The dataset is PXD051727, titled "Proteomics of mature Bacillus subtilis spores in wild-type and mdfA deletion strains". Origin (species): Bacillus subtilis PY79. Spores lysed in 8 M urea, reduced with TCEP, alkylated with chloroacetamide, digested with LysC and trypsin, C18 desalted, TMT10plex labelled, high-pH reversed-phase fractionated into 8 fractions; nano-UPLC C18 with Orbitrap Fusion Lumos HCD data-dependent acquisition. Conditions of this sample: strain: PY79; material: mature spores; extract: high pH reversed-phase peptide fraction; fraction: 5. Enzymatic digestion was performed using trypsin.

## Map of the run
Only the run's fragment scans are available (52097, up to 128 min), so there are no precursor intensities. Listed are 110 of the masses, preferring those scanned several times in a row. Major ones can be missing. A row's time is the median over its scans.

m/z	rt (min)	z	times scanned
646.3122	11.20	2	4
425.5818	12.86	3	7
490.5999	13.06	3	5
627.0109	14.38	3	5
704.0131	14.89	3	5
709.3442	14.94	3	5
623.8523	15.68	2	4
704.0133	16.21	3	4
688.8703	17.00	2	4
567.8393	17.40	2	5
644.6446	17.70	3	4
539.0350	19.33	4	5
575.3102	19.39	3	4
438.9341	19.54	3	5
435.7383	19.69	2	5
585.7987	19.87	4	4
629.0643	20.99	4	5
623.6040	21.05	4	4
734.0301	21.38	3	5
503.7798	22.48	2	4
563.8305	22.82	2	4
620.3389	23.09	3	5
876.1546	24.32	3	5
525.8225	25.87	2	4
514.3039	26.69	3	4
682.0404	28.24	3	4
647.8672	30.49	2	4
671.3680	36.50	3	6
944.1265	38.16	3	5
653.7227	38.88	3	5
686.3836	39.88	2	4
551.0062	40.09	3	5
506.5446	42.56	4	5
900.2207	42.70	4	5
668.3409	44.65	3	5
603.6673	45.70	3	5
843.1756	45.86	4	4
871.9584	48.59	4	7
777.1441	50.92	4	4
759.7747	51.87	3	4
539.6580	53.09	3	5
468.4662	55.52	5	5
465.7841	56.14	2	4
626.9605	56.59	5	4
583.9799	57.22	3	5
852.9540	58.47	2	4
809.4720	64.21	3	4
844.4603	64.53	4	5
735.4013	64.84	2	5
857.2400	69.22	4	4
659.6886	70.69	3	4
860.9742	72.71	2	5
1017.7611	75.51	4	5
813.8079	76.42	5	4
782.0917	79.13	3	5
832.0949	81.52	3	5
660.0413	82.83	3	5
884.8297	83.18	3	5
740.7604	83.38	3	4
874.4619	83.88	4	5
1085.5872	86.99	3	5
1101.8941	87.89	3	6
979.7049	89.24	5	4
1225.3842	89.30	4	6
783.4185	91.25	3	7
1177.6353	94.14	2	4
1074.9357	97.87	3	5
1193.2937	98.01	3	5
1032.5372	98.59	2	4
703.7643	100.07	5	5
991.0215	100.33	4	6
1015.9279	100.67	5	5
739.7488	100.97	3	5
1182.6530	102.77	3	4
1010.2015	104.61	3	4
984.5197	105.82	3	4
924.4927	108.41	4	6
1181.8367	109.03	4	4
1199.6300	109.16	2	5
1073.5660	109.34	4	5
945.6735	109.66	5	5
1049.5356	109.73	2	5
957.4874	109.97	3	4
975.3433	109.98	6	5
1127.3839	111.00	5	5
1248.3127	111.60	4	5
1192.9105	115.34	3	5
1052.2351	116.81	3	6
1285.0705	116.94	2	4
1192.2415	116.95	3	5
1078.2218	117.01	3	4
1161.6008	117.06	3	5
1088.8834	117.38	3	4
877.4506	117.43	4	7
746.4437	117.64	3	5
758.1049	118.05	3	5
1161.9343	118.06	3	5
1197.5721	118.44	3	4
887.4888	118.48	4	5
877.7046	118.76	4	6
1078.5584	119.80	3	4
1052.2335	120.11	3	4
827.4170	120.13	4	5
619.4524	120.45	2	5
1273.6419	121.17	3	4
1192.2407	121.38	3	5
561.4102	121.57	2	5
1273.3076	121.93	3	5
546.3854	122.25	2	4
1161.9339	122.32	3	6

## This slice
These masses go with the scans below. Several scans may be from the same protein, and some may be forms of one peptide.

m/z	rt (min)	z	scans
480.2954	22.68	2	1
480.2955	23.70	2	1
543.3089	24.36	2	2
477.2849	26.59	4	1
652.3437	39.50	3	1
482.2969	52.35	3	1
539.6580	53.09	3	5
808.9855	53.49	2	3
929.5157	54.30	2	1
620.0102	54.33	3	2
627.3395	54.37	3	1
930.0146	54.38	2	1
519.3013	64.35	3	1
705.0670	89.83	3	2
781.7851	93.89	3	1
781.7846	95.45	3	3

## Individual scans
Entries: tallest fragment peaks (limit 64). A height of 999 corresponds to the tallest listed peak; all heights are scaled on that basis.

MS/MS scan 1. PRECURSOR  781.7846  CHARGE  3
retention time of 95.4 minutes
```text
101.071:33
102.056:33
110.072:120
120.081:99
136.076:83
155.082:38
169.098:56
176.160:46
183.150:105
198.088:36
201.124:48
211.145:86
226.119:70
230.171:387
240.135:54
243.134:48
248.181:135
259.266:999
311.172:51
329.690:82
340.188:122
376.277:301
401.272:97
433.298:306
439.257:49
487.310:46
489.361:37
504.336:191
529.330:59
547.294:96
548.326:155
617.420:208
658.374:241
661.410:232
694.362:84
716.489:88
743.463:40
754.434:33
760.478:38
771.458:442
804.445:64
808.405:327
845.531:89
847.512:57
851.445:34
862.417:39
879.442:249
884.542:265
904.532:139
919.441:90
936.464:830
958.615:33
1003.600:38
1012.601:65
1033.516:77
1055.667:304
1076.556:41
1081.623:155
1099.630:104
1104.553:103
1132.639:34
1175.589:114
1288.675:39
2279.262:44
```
Peak labels: 101.071 -> immonium Q, 102.056 -> immonium E, 120.081 -> immonium F, 226.119 -> internal-AGP, 230.171 -> tag ion, 240.135 -> internal-PAA, 340.188 -> internal-PLE, 376.277 -> y1, 439.257 -> internal-PLEV, 487.310 -> y2-17, 504.336 -> y2, 547.294 -> b3, 617.420 -> y3, 694.362 -> b4, 716.489 -> y4, 808.405 -> b5, 845.531 -> y5, 851.445 -> a6, 862.417 -> b6-17, 879.442 -> b6, 919.441 -> b7-17, 936.464 -> b7, 958.615 -> y6, 1033.516 -> b8, 1055.667 -> y7, 1076.556 -> a9, 1104.553 -> b9, 1175.589 -> b10, 1288.675 -> b11
Candidate peptides:
1) (+229.16)-TTN(+0.98)FNAGPAALPLEVLQK(+229.16), probability 95%

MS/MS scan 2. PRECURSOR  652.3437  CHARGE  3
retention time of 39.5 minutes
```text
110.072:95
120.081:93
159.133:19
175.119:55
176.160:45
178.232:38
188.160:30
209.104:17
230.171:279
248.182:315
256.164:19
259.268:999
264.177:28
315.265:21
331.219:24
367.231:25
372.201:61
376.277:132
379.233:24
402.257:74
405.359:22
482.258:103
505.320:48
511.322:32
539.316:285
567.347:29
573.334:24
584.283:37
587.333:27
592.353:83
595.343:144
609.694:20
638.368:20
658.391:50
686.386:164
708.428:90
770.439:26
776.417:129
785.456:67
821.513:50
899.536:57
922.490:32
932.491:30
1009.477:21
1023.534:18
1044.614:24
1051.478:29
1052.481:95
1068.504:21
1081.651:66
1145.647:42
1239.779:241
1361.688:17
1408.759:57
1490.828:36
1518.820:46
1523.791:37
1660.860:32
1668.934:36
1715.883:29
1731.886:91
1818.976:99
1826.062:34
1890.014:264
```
Peak labels: 110.072 -> immonium H, 120.081 -> immonium F, 230.171 -> tag ion, 331.219 -> b1, 376.277 -> y1, 402.257 -> b2, 505.320 -> y2, 511.322 -> a3, 539.316 -> b3, 592.353 -> y3, 658.391 -> a4, 686.386 -> b4, 776.417 -> y4-18, 785.456 -> b5, 922.490 -> y6, 932.491 -> b6, 1023.534 -> y7
Candidate peptides:
1) (+229.16)-TAHFVM(+15.99)TGAW(+15.99)SEK(+229.16), probability 70%

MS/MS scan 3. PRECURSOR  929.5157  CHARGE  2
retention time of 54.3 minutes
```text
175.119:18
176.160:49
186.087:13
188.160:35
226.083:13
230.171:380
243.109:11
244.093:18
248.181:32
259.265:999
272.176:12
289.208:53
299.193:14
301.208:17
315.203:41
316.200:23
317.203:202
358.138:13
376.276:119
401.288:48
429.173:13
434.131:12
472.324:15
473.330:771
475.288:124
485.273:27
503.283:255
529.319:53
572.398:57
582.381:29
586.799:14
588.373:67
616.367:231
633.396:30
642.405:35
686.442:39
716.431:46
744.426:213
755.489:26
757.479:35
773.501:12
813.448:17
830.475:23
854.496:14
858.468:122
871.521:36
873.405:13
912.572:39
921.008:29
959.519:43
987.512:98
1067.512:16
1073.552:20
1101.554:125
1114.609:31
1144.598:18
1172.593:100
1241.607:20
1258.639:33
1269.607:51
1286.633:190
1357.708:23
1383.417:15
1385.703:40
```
Peak labels: 186.087 -> internal-NA, 226.083 -> internal-NE-18, 230.171 -> tag ion, 243.109 -> internal-QN, 244.093 -> internal-NE, 289.208 -> a1, 317.203 -> b1, 358.138 -> internal-NEN, 376.276 -> y1, 429.173 -> internal-NENA, 473.330 -> y2, 475.288 -> a2, 485.273 -> b2-18, 503.283 -> b2, 572.398 -> y3, 588.373 -> a3, 616.367 -> b3, 686.442 -> y4, 716.431 -> a4, 744.426 -> b4, 757.479 -> y5, 830.475 -> a5, 854.496 -> y6-17, 858.468 -> b5, 871.521 -> y6, 921.008 -> p-17^2, 959.519 -> a6, 987.512 -> b6, 1101.554 -> b7, 1114.609 -> y8, 1144.598 -> a8, 1172.593 -> b8, 1258.639 -> a9, 1269.607 -> b9-17, 1286.633 -> b9, 1357.708 -> a10, 1385.703 -> b10
Candidate peptides:
1) (+229.16)-SWLQNENANVPK(+229.16), probability 99%

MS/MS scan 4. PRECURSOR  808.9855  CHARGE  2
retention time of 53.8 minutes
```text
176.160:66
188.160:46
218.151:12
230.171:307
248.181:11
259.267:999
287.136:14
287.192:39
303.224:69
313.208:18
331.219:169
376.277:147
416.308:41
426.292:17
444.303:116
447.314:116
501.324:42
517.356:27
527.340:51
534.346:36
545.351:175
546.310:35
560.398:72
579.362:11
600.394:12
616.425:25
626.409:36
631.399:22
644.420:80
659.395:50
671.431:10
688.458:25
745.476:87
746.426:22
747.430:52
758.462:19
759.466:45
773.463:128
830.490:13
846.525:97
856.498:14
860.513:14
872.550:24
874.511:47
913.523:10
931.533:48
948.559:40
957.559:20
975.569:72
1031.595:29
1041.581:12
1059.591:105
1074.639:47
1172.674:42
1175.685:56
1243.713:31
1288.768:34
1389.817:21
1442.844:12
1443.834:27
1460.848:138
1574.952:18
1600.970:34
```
Peak labels: 230.171 -> tag ion, 303.224 -> a1, 331.219 -> b1, 376.277 -> y1, 447.314 -> y2, 534.346 -> y3, 546.310 -> b4, 631.399 -> a5, 659.395 -> b5, 746.426 -> y5, 758.462 -> b6
Candidate peptides:
1) (+229.16)-TASGIVLPDSAK(+229.16), probability 99%

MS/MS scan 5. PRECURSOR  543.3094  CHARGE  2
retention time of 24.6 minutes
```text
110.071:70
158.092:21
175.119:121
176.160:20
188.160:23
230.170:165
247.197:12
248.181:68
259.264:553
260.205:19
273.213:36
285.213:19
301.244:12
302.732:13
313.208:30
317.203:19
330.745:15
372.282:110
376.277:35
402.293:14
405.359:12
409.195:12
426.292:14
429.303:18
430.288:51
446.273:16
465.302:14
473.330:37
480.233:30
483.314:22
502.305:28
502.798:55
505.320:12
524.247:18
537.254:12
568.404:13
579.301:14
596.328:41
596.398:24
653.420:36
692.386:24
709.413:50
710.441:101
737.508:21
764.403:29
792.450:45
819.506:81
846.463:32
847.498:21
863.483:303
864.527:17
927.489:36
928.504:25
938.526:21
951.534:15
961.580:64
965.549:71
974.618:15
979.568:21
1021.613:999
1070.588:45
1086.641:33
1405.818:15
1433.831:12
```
Peak labels: 110.071 -> immonium H, 158.092 -> y1-17, 175.119 -> y1, 230.170 -> tag ion, 409.195 -> y4-17, 426.292 -> b2-64, 483.314 -> b3-64, 579.301 -> y6-17, 596.328 -> y6, 596.398 -> b4-64, 653.420 -> b5-64, 692.386 -> y7-17, 709.413 -> y7, 710.441 -> b6-64, 847.498 -> b7-64
Candidate peptides:
1) (+229.16)-M(+15.99)IGLGGHR, probability 90%

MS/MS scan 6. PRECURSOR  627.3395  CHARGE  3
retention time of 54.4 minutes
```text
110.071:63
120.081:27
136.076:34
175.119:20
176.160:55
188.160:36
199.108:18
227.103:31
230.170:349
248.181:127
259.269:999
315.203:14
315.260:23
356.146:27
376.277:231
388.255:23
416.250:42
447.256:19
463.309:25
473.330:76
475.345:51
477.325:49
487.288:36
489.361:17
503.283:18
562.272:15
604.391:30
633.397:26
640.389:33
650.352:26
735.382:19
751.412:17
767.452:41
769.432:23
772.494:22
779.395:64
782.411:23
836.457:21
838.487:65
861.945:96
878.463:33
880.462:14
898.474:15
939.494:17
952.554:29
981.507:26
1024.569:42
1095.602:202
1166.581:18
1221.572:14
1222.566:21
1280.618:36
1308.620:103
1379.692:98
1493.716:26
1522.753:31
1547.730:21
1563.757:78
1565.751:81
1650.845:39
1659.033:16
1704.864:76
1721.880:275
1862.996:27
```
Peak labels: 230.170 -> tag ion, 376.277 -> y1, 473.330 -> y2, 503.283 -> b2, 782.411 -> y11^2, 1280.618 -> a9, 1308.620 -> b9
Candidate peptides:
1) (+229.16)-SWLQNENANVPK(+229.16) with a sodium ion in place of a proton (+21.982 Da) (unlocalised), probability 40%

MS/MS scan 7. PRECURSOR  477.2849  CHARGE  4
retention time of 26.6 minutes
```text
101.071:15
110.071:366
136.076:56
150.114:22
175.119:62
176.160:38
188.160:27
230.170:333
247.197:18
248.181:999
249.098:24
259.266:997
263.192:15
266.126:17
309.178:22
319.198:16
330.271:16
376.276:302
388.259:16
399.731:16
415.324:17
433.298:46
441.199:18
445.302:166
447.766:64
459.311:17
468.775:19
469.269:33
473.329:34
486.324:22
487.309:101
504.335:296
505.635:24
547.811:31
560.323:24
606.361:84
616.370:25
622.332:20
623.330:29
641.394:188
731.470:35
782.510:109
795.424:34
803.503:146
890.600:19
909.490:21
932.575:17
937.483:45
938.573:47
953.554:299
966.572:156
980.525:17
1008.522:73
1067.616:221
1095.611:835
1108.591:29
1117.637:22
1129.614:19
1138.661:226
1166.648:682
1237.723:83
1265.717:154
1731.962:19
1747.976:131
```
Peak labels: 101.071 -> immonium Q, 110.071 -> immonium H, 136.076 -> immonium Y, 230.170 -> tag ion, 266.126 -> internal-HQ, 376.276 -> y1, 486.324 -> y2-18, 487.309 -> y2-17, 504.335 -> y2, 641.394 -> y3, 803.503 -> b3, 938.573 -> a4, 953.554 -> p^2, 966.572 -> b4, 1067.616 -> a5, 1095.611 -> b5, 1138.661 -> a6, 1166.648 -> b6, 1237.723 -> a7, 1265.717 -> b7
Candidate peptides:
1) (+229.16)-SK(+229.16)EYEAVHQK(+229.16), probability 90%

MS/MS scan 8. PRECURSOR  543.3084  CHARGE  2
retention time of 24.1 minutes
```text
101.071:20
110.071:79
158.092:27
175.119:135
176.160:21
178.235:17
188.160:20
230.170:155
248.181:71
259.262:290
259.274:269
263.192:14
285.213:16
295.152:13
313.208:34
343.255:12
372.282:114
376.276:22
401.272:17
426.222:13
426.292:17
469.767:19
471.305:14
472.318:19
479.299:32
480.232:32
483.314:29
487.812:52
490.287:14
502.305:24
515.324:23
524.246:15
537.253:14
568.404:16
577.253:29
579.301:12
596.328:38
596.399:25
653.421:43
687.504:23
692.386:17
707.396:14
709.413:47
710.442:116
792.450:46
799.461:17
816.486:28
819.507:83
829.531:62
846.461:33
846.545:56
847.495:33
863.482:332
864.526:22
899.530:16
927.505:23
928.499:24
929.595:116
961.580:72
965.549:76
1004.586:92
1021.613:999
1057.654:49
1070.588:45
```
The same precursor as scan 5. Shared peaks include scan 5's y1, y6 and y7.
Peak labels: 110.071 -> immonium H, 158.092 -> y1-17, 175.119 -> y1, 230.170 -> tag ion, 295.152 -> y2-17, 426.222 -> y4, 426.292 -> b2-64, 483.314 -> b3-64, 490.287 -> b2, 579.301 -> y6-17, 596.328 -> y6, 596.399 -> b4-64, 653.421 -> b5-64, 692.386 -> y7-17, 709.413 -> y7, 710.442 -> b6-64, 847.495 -> b7-64
Candidate peptides:
1) (+229.16)-M(+15.99)IGLGGHR, probability 90%

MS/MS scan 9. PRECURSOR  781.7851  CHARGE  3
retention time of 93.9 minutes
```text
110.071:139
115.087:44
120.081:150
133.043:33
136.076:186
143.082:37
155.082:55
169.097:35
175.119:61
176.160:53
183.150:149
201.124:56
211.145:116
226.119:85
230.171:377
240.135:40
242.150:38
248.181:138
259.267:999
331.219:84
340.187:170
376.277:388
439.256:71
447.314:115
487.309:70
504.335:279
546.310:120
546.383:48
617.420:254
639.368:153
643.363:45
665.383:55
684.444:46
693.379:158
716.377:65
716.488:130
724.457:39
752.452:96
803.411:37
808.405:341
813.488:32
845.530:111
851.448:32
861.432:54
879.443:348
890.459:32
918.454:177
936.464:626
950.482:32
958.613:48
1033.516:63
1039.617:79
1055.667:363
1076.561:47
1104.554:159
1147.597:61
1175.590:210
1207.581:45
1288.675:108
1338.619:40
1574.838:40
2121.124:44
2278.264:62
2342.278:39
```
Same precursor as scan 1, but 2 min earlier. A modification may sit on another residue here, which would move the fragments between the two sites. The peaks in common include scan 1's b11, y1, y2, y3, y4, y5, y6 and y7.
Peak labels: 115.087 -> internal-AA-28, 120.081 -> immonium F, 143.082 -> internal-AA, 155.082 -> internal-GP, 169.097 -> internal-PA, 183.150 -> internal-LP-28, 211.145 -> internal-LP, 226.119 -> internal-AGP, 230.171 -> tag ion, 240.135 -> internal-PAA, 242.150 -> internal-LQ, 331.219 -> b1, 340.187 -> internal-PLE, 376.277 -> y1, 439.256 -> internal-PLEV, 487.309 -> y2-17, 504.335 -> y2, 546.310 -> b3, 617.420 -> y3, 665.383 -> a4, 693.379 -> b4, 716.488 -> y4, 808.405 -> b5, 845.530 -> y5, 851.448 -> a6, 861.432 -> b6-18, 879.443 -> b6, 918.454 -> b7-18, 936.464 -> b7, 958.613 -> y6, 1033.516 -> b8, 1055.667 -> y7, 1076.561 -> a9, 1104.554 -> b9, 1147.597 -> a10, 1175.590 -> b10, 1288.675 -> b11
Candidate peptides:
1) (+229.16)-TTNFN(+0.98)AGPAALPLEVLQK(+229.16), probability 99%

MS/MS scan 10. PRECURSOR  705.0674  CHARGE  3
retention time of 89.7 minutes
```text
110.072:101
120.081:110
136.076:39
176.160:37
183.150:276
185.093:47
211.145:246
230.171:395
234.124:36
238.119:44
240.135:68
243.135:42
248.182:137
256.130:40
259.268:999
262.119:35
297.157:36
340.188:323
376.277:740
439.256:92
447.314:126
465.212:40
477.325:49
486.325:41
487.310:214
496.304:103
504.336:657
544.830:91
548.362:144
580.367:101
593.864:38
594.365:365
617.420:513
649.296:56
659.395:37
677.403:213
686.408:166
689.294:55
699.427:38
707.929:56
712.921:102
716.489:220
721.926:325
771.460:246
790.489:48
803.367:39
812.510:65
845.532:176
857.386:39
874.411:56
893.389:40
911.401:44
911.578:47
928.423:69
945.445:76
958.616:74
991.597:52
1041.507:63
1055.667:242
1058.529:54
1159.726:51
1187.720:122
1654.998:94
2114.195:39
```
Against scan 1, the neutral mass is about 230.15 Da lighter. Recurring here: that scan's y1, y2, y3, y4, y5, y6 and y7. Moved by the same mass: that scan's b6 to 649.296, b8 to 803.367, b9 to 874.411, b10 to 945.445, b11 to 1058.529.
Peak labels: 120.081 -> immonium F, 185.093 -> b2-18, 230.171 -> tag ion, 240.135 -> internal-PAA, 297.157 -> internal-AGPA, 340.188 -> internal-PLE, 376.277 -> y1, 439.256 -> internal-PLEV, 486.325 -> y2-18, 487.310 -> y2-17, 504.336 -> y2, 617.420 -> y3, 649.296 -> b6, 689.294 -> b7-17, 716.489 -> y4, 803.367 -> b8, 845.532 -> y5, 857.386 -> b9-17, 874.411 -> b9, 928.423 -> b10-17, 945.445 -> b10, 958.616 -> y6, 1041.507 -> b11-17, 1055.667 -> y7, 1058.529 -> b11
Candidate peptides:
1) TTNFNAGPAALPLEVLQK(+229.16), probability 99%

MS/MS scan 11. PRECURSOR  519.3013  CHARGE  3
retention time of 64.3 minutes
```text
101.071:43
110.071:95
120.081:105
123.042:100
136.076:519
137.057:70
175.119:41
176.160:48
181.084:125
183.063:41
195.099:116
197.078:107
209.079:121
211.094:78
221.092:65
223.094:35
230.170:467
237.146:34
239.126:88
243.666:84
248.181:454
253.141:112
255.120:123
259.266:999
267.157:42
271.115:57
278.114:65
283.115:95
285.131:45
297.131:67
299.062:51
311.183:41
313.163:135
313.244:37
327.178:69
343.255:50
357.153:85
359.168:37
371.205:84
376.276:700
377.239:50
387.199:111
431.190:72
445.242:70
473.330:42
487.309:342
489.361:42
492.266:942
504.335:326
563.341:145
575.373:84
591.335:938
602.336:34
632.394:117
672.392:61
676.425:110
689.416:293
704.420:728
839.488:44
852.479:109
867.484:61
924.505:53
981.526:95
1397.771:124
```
Peak labels: 101.071 -> immonium Q, 120.081 -> immonium F, 136.076 -> immonium Y, 221.092 -> internal-YG, 230.170 -> tag ion, 278.114 -> internal-YGG, 376.276 -> y1, 377.239 -> b1, 487.309 -> y2-17, 492.266 -> b2, 504.335 -> y2, 563.341 -> a3, 575.373 -> y3, 591.335 -> b3, 632.394 -> y4, 672.392 -> y5-17, 676.425 -> a4, 689.416 -> y5, 704.420 -> b4, 839.488 -> a5, 852.479 -> y6, 867.484 -> b5, 924.505 -> b6, 981.526 -> b7
Candidate peptides:
1) (+229.16)-FDVIYGGAQK(+229.16), probability 99%

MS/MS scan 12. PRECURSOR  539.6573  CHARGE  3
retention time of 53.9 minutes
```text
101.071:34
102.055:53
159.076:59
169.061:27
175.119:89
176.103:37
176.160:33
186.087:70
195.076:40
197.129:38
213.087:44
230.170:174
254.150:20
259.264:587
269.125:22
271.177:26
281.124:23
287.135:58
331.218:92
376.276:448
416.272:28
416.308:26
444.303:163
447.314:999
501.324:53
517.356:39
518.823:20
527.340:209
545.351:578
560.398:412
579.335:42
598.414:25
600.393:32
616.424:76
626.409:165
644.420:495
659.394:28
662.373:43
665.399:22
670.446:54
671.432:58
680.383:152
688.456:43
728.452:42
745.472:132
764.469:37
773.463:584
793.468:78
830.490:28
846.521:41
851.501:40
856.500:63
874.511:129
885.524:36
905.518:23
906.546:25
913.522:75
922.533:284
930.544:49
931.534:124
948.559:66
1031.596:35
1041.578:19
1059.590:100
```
Peak labels: 230.170 -> tag ion, 331.218 -> b1, 376.276 -> y1, 447.314 -> y2, 659.394 -> b5
Candidate peptides:
1) (+229.16)-TASGIVLPDSAK(+229.16), probability 45%

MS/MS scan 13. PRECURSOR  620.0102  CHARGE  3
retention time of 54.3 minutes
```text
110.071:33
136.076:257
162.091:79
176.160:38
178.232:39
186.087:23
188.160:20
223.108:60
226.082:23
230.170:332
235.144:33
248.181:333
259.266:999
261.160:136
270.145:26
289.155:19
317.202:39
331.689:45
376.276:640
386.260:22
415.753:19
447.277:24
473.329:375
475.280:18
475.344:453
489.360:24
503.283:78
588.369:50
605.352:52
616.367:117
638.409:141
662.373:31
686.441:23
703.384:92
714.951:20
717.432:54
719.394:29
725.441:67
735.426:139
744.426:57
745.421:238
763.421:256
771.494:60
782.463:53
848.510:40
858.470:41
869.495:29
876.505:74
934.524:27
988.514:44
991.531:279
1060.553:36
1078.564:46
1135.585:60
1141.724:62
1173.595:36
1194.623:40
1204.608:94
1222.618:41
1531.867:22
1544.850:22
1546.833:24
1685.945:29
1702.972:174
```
The same neutral mass as scan 3, in a different charge state and at about the same time. The peaks in common include scan 3's b1, b2, b3, b4, b5, y1, y2 and y4.
Peak labels: 230.170 -> tag ion, 317.202 -> b1, 376.276 -> y1, 473.329 -> y2, 503.283 -> b2, 588.369 -> a3, 616.367 -> b3, 686.441 -> y4, 744.426 -> b4, 858.470 -> b5
Candidate peptides:
1) (+229.16)-SWLQNENANVPK(+229.16), probability 99%

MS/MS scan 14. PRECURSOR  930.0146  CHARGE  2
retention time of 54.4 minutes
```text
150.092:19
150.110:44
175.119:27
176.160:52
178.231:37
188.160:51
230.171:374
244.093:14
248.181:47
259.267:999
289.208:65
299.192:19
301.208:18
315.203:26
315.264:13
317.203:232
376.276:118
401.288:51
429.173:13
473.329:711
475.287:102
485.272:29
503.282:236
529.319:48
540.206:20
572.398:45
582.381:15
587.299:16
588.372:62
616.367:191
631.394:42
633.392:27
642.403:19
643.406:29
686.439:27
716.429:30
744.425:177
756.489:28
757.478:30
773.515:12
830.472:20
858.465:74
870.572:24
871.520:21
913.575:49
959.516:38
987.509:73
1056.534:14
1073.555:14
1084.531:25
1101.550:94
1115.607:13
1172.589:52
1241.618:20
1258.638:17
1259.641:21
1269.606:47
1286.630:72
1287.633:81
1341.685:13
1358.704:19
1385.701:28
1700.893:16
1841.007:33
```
Peak labels: 230.171 -> tag ion, 244.093 -> internal-NE, 289.208 -> a1, 317.203 -> b1, 376.276 -> y1, 429.173 -> internal-NENA, 473.329 -> y2, 475.287 -> a2, 485.272 -> b2-18, 503.282 -> b2, 572.398 -> y3, 588.372 -> a3, 616.367 -> b3, 686.439 -> y4, 716.429 -> a4, 744.425 -> b4, 757.478 -> y5, 830.472 -> a5, 858.465 -> b5, 871.520 -> y6, 959.516 -> a6, 987.509 -> b6, 1073.555 -> a7, 1084.531 -> b7-17, 1101.550 -> b7, 1172.589 -> b8, 1258.638 -> a9, 1259.641 -> a9 isotope, 1269.606 -> b9-17, 1286.630 -> b9, 1287.633 -> b9 isotope, 1385.701 -> b10
Candidate peptides:
1) (+229.16)-SWLQNENANVPK(+229.16) isolated at M+1, probability 99%

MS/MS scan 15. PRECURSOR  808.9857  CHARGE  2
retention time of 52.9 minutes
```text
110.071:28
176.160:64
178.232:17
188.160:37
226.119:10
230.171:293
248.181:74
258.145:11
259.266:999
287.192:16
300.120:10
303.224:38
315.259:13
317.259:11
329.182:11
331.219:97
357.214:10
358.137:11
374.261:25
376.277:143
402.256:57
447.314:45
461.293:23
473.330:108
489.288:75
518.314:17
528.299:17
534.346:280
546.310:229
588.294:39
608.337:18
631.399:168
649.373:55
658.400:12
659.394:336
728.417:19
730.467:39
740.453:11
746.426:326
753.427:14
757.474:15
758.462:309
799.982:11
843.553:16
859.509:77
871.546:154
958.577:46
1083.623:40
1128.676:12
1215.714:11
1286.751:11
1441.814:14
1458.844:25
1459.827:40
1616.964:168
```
Same precursor as scan 4. Recurring here: scan 4's b1, b4, b5, b6, y1, y2, y3 and y5.
Peak labels: 230.171 -> tag ion, 258.145 -> internal-SGI, 300.120 -> internal-PDS, 303.224 -> a1, 329.182 -> internal-ASGI, 331.219 -> b1, 357.214 -> internal-SGIV, 374.261 -> a2, 376.277 -> y1, 402.256 -> b2, 447.314 -> y2, 461.293 -> a3, 489.288 -> b3, 518.314 -> a4, 528.299 -> b4-18, 534.346 -> y3, 546.310 -> b4, 631.399 -> a5, 649.373 -> y4, 659.394 -> b5, 728.417 -> y5-18, 730.467 -> a6, 740.453 -> b6-18, 746.426 -> y5, 758.462 -> b6, 799.982 -> p-18^2, 843.553 -> a7, 859.509 -> y6, 871.546 -> b7, 958.577 -> y7, 1083.623 -> b9, 1128.676 -> y9, 1215.714 -> y10, 1286.751 -> y11, 1616.964 -> p
Candidate peptides:
1) (+229.16)-TASGIVLPDSAK(+229.16), probability 99%

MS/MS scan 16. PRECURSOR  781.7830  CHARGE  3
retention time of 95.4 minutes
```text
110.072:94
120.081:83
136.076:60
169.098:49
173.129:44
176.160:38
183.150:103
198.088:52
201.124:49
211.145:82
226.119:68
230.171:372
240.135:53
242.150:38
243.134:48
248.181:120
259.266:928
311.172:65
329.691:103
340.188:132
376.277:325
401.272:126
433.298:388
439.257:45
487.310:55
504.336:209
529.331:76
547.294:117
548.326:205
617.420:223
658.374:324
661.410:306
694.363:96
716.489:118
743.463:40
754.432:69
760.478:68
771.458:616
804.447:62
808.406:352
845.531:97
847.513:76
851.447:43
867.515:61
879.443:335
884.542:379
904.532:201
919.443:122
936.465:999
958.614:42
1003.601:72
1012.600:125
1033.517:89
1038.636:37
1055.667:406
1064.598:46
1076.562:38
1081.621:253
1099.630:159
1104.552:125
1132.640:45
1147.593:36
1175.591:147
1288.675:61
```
Same precursor as scan 1 and at about the same time. The peaks in common include scan 1's b11, y1, y2, y3, y4, y5, y6 and y7.
Peak labels: 120.081 -> immonium F, 226.119 -> internal-AGP, 230.171 -> tag ion, 240.135 -> internal-PAA, 340.188 -> internal-PLE, 376.277 -> y1, 439.257 -> internal-PLEV, 487.310 -> y2-17, 504.336 -> y2, 547.294 -> b3, 617.420 -> y3, 694.363 -> b4, 716.489 -> y4, 808.406 -> b5, 845.531 -> y5, 851.447 -> a6, 879.443 -> b6, 919.443 -> b7-17, 936.465 -> b7, 958.614 -> y6, 1033.517 -> b8, 1038.636 -> y7-17, 1055.667 -> y7, 1076.562 -> a9, 1104.552 -> b9, 1147.593 -> a10, 1175.591 -> b10, 1288.675 -> b11
Candidate peptides:
1) (+229.16)-TTN(+0.98)FNAGPAALPLEVLQK(+229.16), probability 95%

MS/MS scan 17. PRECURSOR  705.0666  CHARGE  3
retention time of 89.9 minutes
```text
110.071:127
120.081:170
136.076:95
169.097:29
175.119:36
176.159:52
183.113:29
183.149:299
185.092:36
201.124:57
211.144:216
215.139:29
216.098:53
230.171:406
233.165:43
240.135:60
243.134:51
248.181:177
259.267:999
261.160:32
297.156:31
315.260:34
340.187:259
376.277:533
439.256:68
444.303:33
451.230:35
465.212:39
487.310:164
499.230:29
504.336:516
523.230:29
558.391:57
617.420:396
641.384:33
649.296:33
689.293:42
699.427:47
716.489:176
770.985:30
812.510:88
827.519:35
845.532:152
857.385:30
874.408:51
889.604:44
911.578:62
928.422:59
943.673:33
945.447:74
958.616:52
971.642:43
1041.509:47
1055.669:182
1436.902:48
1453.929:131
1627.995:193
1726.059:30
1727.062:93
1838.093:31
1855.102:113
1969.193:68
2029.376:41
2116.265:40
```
Same precursor as scan 10 and at about the same time. The peaks in common include scan 10's b10, y1, y2, y3, y4, y5, y6 and y7.
Peak labels: 120.081 -> immonium F, 185.092 -> b2-18, 230.171 -> tag ion, 240.135 -> internal-PAA, 297.156 -> internal-AGPA, 340.187 -> internal-PLE, 376.277 -> y1, 439.256 -> internal-PLEV, 487.310 -> y2-17, 504.336 -> y2, 617.420 -> y3, 649.296 -> b6, 689.293 -> b7-17, 716.489 -> y4, 827.519 -> y5-18, 845.532 -> y5, 857.385 -> b9-17, 874.408 -> b9, 928.422 -> b10-17, 945.447 -> b10, 958.616 -> y6, 1041.509 -> b11-17, 1055.669 -> y7
Candidate peptides:
1) TTNFNAGPAALPLEVLQK(+229.16), probability 99%

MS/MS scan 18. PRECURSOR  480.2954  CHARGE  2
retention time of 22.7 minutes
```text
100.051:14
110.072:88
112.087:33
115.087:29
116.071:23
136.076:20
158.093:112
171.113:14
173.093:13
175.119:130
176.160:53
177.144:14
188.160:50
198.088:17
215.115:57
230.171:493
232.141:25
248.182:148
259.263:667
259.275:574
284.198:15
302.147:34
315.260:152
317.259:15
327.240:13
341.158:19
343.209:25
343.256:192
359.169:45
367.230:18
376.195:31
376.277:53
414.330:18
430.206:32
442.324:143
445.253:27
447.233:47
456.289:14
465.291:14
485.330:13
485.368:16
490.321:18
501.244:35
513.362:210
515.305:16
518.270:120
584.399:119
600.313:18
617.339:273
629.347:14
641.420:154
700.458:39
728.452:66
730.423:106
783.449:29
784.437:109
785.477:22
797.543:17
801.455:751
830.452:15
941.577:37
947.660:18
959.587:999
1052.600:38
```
Peak labels: 112.087 -> immonium R-17, 158.093 -> y1-17, 175.119 -> y1, 215.115 -> y2-17, 230.171 -> tag ion, 232.141 -> y2, 302.147 -> y3-17, 315.260 -> a1, 343.256 -> b1, 359.169 -> y4-17, 376.195 -> y4, 414.330 -> a2, 430.206 -> y5-17, 442.324 -> b2, 447.233 -> y5, 485.368 -> a3, 501.244 -> y6-17, 513.362 -> b3, 518.270 -> y6, 584.399 -> b4, 600.313 -> y7-17, 617.339 -> y7, 641.420 -> b5, 700.458 -> a6, 728.452 -> b6, 785.477 -> b7, 959.587 -> p
Candidate peptides:
1) (+229.16)-IVAAGSGR, probability 99%

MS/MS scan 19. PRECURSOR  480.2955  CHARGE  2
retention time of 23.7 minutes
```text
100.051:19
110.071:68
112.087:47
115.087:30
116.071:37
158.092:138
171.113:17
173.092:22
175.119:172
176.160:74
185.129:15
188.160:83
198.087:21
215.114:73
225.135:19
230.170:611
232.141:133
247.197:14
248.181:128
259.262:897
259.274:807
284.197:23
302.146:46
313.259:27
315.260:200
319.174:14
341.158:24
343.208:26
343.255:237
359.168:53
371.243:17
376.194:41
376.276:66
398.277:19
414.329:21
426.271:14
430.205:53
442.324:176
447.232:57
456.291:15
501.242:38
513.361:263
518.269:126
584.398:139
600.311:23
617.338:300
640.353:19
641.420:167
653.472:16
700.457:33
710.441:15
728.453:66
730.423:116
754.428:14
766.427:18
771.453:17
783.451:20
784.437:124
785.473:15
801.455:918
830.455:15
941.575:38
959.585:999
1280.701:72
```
Same precursor as scan 18. The peaks in common include that scan's b6, b7, y1, y2, y4, y5, y6 and y7.
Peak labels: 112.087 -> immonium R-17, 158.092 -> y1-17, 175.119 -> y1, 215.114 -> y2-17, 230.170 -> tag ion, 232.141 -> y2, 302.146 -> y3-17, 315.260 -> a1, 319.174 -> y3, 343.255 -> b1, 359.168 -> y4-17, 376.194 -> y4, 414.329 -> a2, 430.205 -> y5-17, 442.324 -> b2, 447.232 -> y5, 501.242 -> y6-17, 513.361 -> b3, 518.269 -> y6, 584.398 -> b4, 600.311 -> y7-17, 617.338 -> y7, 641.420 -> b5, 700.457 -> a6, 710.441 -> b6-18, 728.453 -> b6, 785.473 -> b7, 959.585 -> p
Candidate peptides:
1) (+229.16)-IVAAGSGR, probability 99%

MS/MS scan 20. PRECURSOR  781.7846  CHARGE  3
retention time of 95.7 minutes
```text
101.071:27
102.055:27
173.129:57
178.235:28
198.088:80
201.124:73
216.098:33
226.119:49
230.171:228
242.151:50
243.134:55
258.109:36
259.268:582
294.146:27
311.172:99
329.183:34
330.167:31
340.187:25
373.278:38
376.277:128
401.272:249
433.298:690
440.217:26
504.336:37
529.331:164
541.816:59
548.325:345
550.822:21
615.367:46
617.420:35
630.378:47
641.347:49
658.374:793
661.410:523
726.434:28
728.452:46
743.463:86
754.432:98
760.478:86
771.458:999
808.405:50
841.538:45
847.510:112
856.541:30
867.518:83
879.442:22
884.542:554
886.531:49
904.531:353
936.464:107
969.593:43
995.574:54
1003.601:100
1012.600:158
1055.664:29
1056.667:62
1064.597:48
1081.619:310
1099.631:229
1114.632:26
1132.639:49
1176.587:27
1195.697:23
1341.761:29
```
Peak labels: 101.071 -> immonium Q, 102.055 -> immonium E, 230.171 -> tag ion, 376.277 -> y1, 504.336 -> y2, 617.420 -> y3, 808.405 -> b5, 879.442 -> b6, 936.464 -> b7, 1055.664 -> y7
Candidate peptides:
1) (+229.16)-TTN(+0.98)FNAGPAALPLEVLQK(+229.16), probability 20%
2) (+229.16)-TTNFN(+0.98)AGPAALPLEVLQK(+229.16), probability 20%
3) (+229.16)-K(+229.16)DSDVEASDFK(+229.16)GK(+229.16) isolated at M+1, probability 15%

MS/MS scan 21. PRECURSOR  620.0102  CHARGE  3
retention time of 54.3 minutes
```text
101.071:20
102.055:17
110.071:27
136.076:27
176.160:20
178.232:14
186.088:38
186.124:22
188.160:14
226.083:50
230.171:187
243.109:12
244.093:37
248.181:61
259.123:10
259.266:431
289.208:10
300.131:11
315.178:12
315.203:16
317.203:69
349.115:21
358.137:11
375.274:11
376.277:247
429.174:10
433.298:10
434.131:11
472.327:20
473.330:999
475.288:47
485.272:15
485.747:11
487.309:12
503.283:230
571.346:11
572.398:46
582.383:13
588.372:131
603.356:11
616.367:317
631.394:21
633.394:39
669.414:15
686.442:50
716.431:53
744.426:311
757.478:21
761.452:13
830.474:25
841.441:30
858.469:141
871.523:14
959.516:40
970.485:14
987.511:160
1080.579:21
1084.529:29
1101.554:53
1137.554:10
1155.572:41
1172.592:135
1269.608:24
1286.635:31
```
The same precursor as scan 13 and at about the same time. The peaks in common include that scan's b1, b2, b3, b4, b5, y1, y2 and y4.
Peak labels: 101.071 -> immonium Q, 102.055 -> immonium E, 186.088 -> internal-NA, 226.083 -> internal-NE-18, 230.171 -> tag ion, 243.109 -> internal-QN, 244.093 -> internal-NE, 289.208 -> a1, 300.131 -> internal-NAN, 317.203 -> b1, 358.137 -> internal-NEN, 376.277 -> y1, 429.174 -> internal-NENA, 473.330 -> y2, 475.288 -> a2, 485.272 -> b2-18, 503.283 -> b2, 572.398 -> y3, 588.372 -> a3, 616.367 -> b3, 669.414 -> y4-17, 686.442 -> y4, 716.431 -> a4, 744.426 -> b4, 757.478 -> y5, 830.474 -> a5, 841.441 -> b5-17, 858.469 -> b5, 871.523 -> y6, 959.516 -> a6, 970.485 -> b6-17, 987.511 -> b6, 1084.529 -> b7-17, 1101.554 -> b7, 1155.572 -> b8-17, 1172.592 -> b8, 1269.608 -> b9-17, 1286.635 -> b9
Candidate peptides:
1) (+229.16)-SWLQNENANVPK(+229.16), probability 99%

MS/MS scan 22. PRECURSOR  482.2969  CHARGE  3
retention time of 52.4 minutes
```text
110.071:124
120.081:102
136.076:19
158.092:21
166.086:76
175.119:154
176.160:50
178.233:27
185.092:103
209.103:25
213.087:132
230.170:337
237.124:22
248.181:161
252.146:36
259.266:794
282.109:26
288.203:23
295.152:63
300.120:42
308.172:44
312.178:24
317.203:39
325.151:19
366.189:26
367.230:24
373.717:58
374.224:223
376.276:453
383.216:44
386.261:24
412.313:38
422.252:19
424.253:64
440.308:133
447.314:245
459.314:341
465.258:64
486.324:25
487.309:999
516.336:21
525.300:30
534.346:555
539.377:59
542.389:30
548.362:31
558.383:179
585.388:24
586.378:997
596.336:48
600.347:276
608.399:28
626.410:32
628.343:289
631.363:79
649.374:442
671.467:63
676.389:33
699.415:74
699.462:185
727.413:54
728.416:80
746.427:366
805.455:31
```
Against scan 4, the neutral mass is about 172.09 Da lighter. Recurring here: scan 4's y1, y2, y3 and y5. Shifted by that mass: scan 4's b4 to 374.224 (b2 here), b5 to 487.309 (b3 here), b6 to 586.378 (b4 here).
Peak labels: 185.092 -> internal-PD-28, 213.087 -> internal-PD, 230.170 -> tag ion, 282.109 -> internal-PDS-18, 300.120 -> internal-PDS, 317.203 -> b1, 373.717 -> y5^2, 374.224 -> b2, 376.276 -> y1, 447.314 -> y2, 459.314 -> a3, 487.309 -> b3, 516.336 -> y3-18, 534.346 -> y3, 558.383 -> a4, 586.378 -> b4, 631.363 -> y4-18, 649.374 -> y4, 671.467 -> a5, 699.462 -> b5, 728.416 -> y5-18, 746.427 -> y5
Candidate peptides:
1) (+229.16)-SGIVLPDSAK(+229.16), probability 99%

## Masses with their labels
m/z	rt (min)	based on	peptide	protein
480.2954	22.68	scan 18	(+229.16)-IVAAGSGR	groES
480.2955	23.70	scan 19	(+229.16)-IVAAGSGR	groES
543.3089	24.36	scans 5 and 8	(+229.16)-M(+15.99)IGLGGHR	serC
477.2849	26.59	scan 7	(+229.16)-SK(+229.16)EYEAVHQK(+229.16)	serC
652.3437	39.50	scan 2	(+229.16)-TAHFVM(+15.99)TGAW(+15.99)SEK(+229.16) (uncertain)	serC, if the peptide is right
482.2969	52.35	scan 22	(+229.16)-SGIVLPDSAK(+229.16)	groES
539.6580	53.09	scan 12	(+229.16)-TASGIVLPDSAK(+229.16) (only a guess)	groES, if the peptide is right
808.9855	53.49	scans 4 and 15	(+229.16)-TASGIVLPDSAK(+229.16)	groES
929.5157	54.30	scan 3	(+229.16)-SWLQNENANVPK(+229.16)	serC
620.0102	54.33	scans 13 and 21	(+229.16)-SWLQNENANVPK(+229.16)	serC
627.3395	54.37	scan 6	(+229.16)-SWLQNENANVPK(+229.16) with a sodium ion in place of a proton (+21.982 Da); the site is not settled (only a guess)	serC, if the peptide is right
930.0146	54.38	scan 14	(+229.16)-SWLQNENANVPK(+229.16) isolated at M+1	serC
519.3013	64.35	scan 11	(+229.16)-FDVIYGGAQK(+229.16)	serC
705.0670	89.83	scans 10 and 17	TTNFNAGPAALPLEVLQK(+229.16)	serC
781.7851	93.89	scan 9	(+229.16)-TTNFN(+0.98)AGPAALPLEVLQK(+229.16)	serC
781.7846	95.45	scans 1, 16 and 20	(+229.16)-TTN(+0.98)FNAGPAALPLEVLQK(+229.16)	serC

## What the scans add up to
- Scans 1, 3, 5, 7, 8, 9, 10, 11, 13, 14, 16, 17 and 21: 5 peptides of Phosphoserine aminotransferase (serC, P80862). These scans cover residues 4-21, 43-52, 185-194, 209-220 and 319-326 of its 359 residues. Scans 2, 6 and 20 may belong here too.
- Scans 4, 15, 18, 19 and 22: 3 peptides of Co-chaperonin GroES (groES, P28599). These scans cover residues 20-31 and 39-46 of its 94 residues. Scan 12 may belong here too.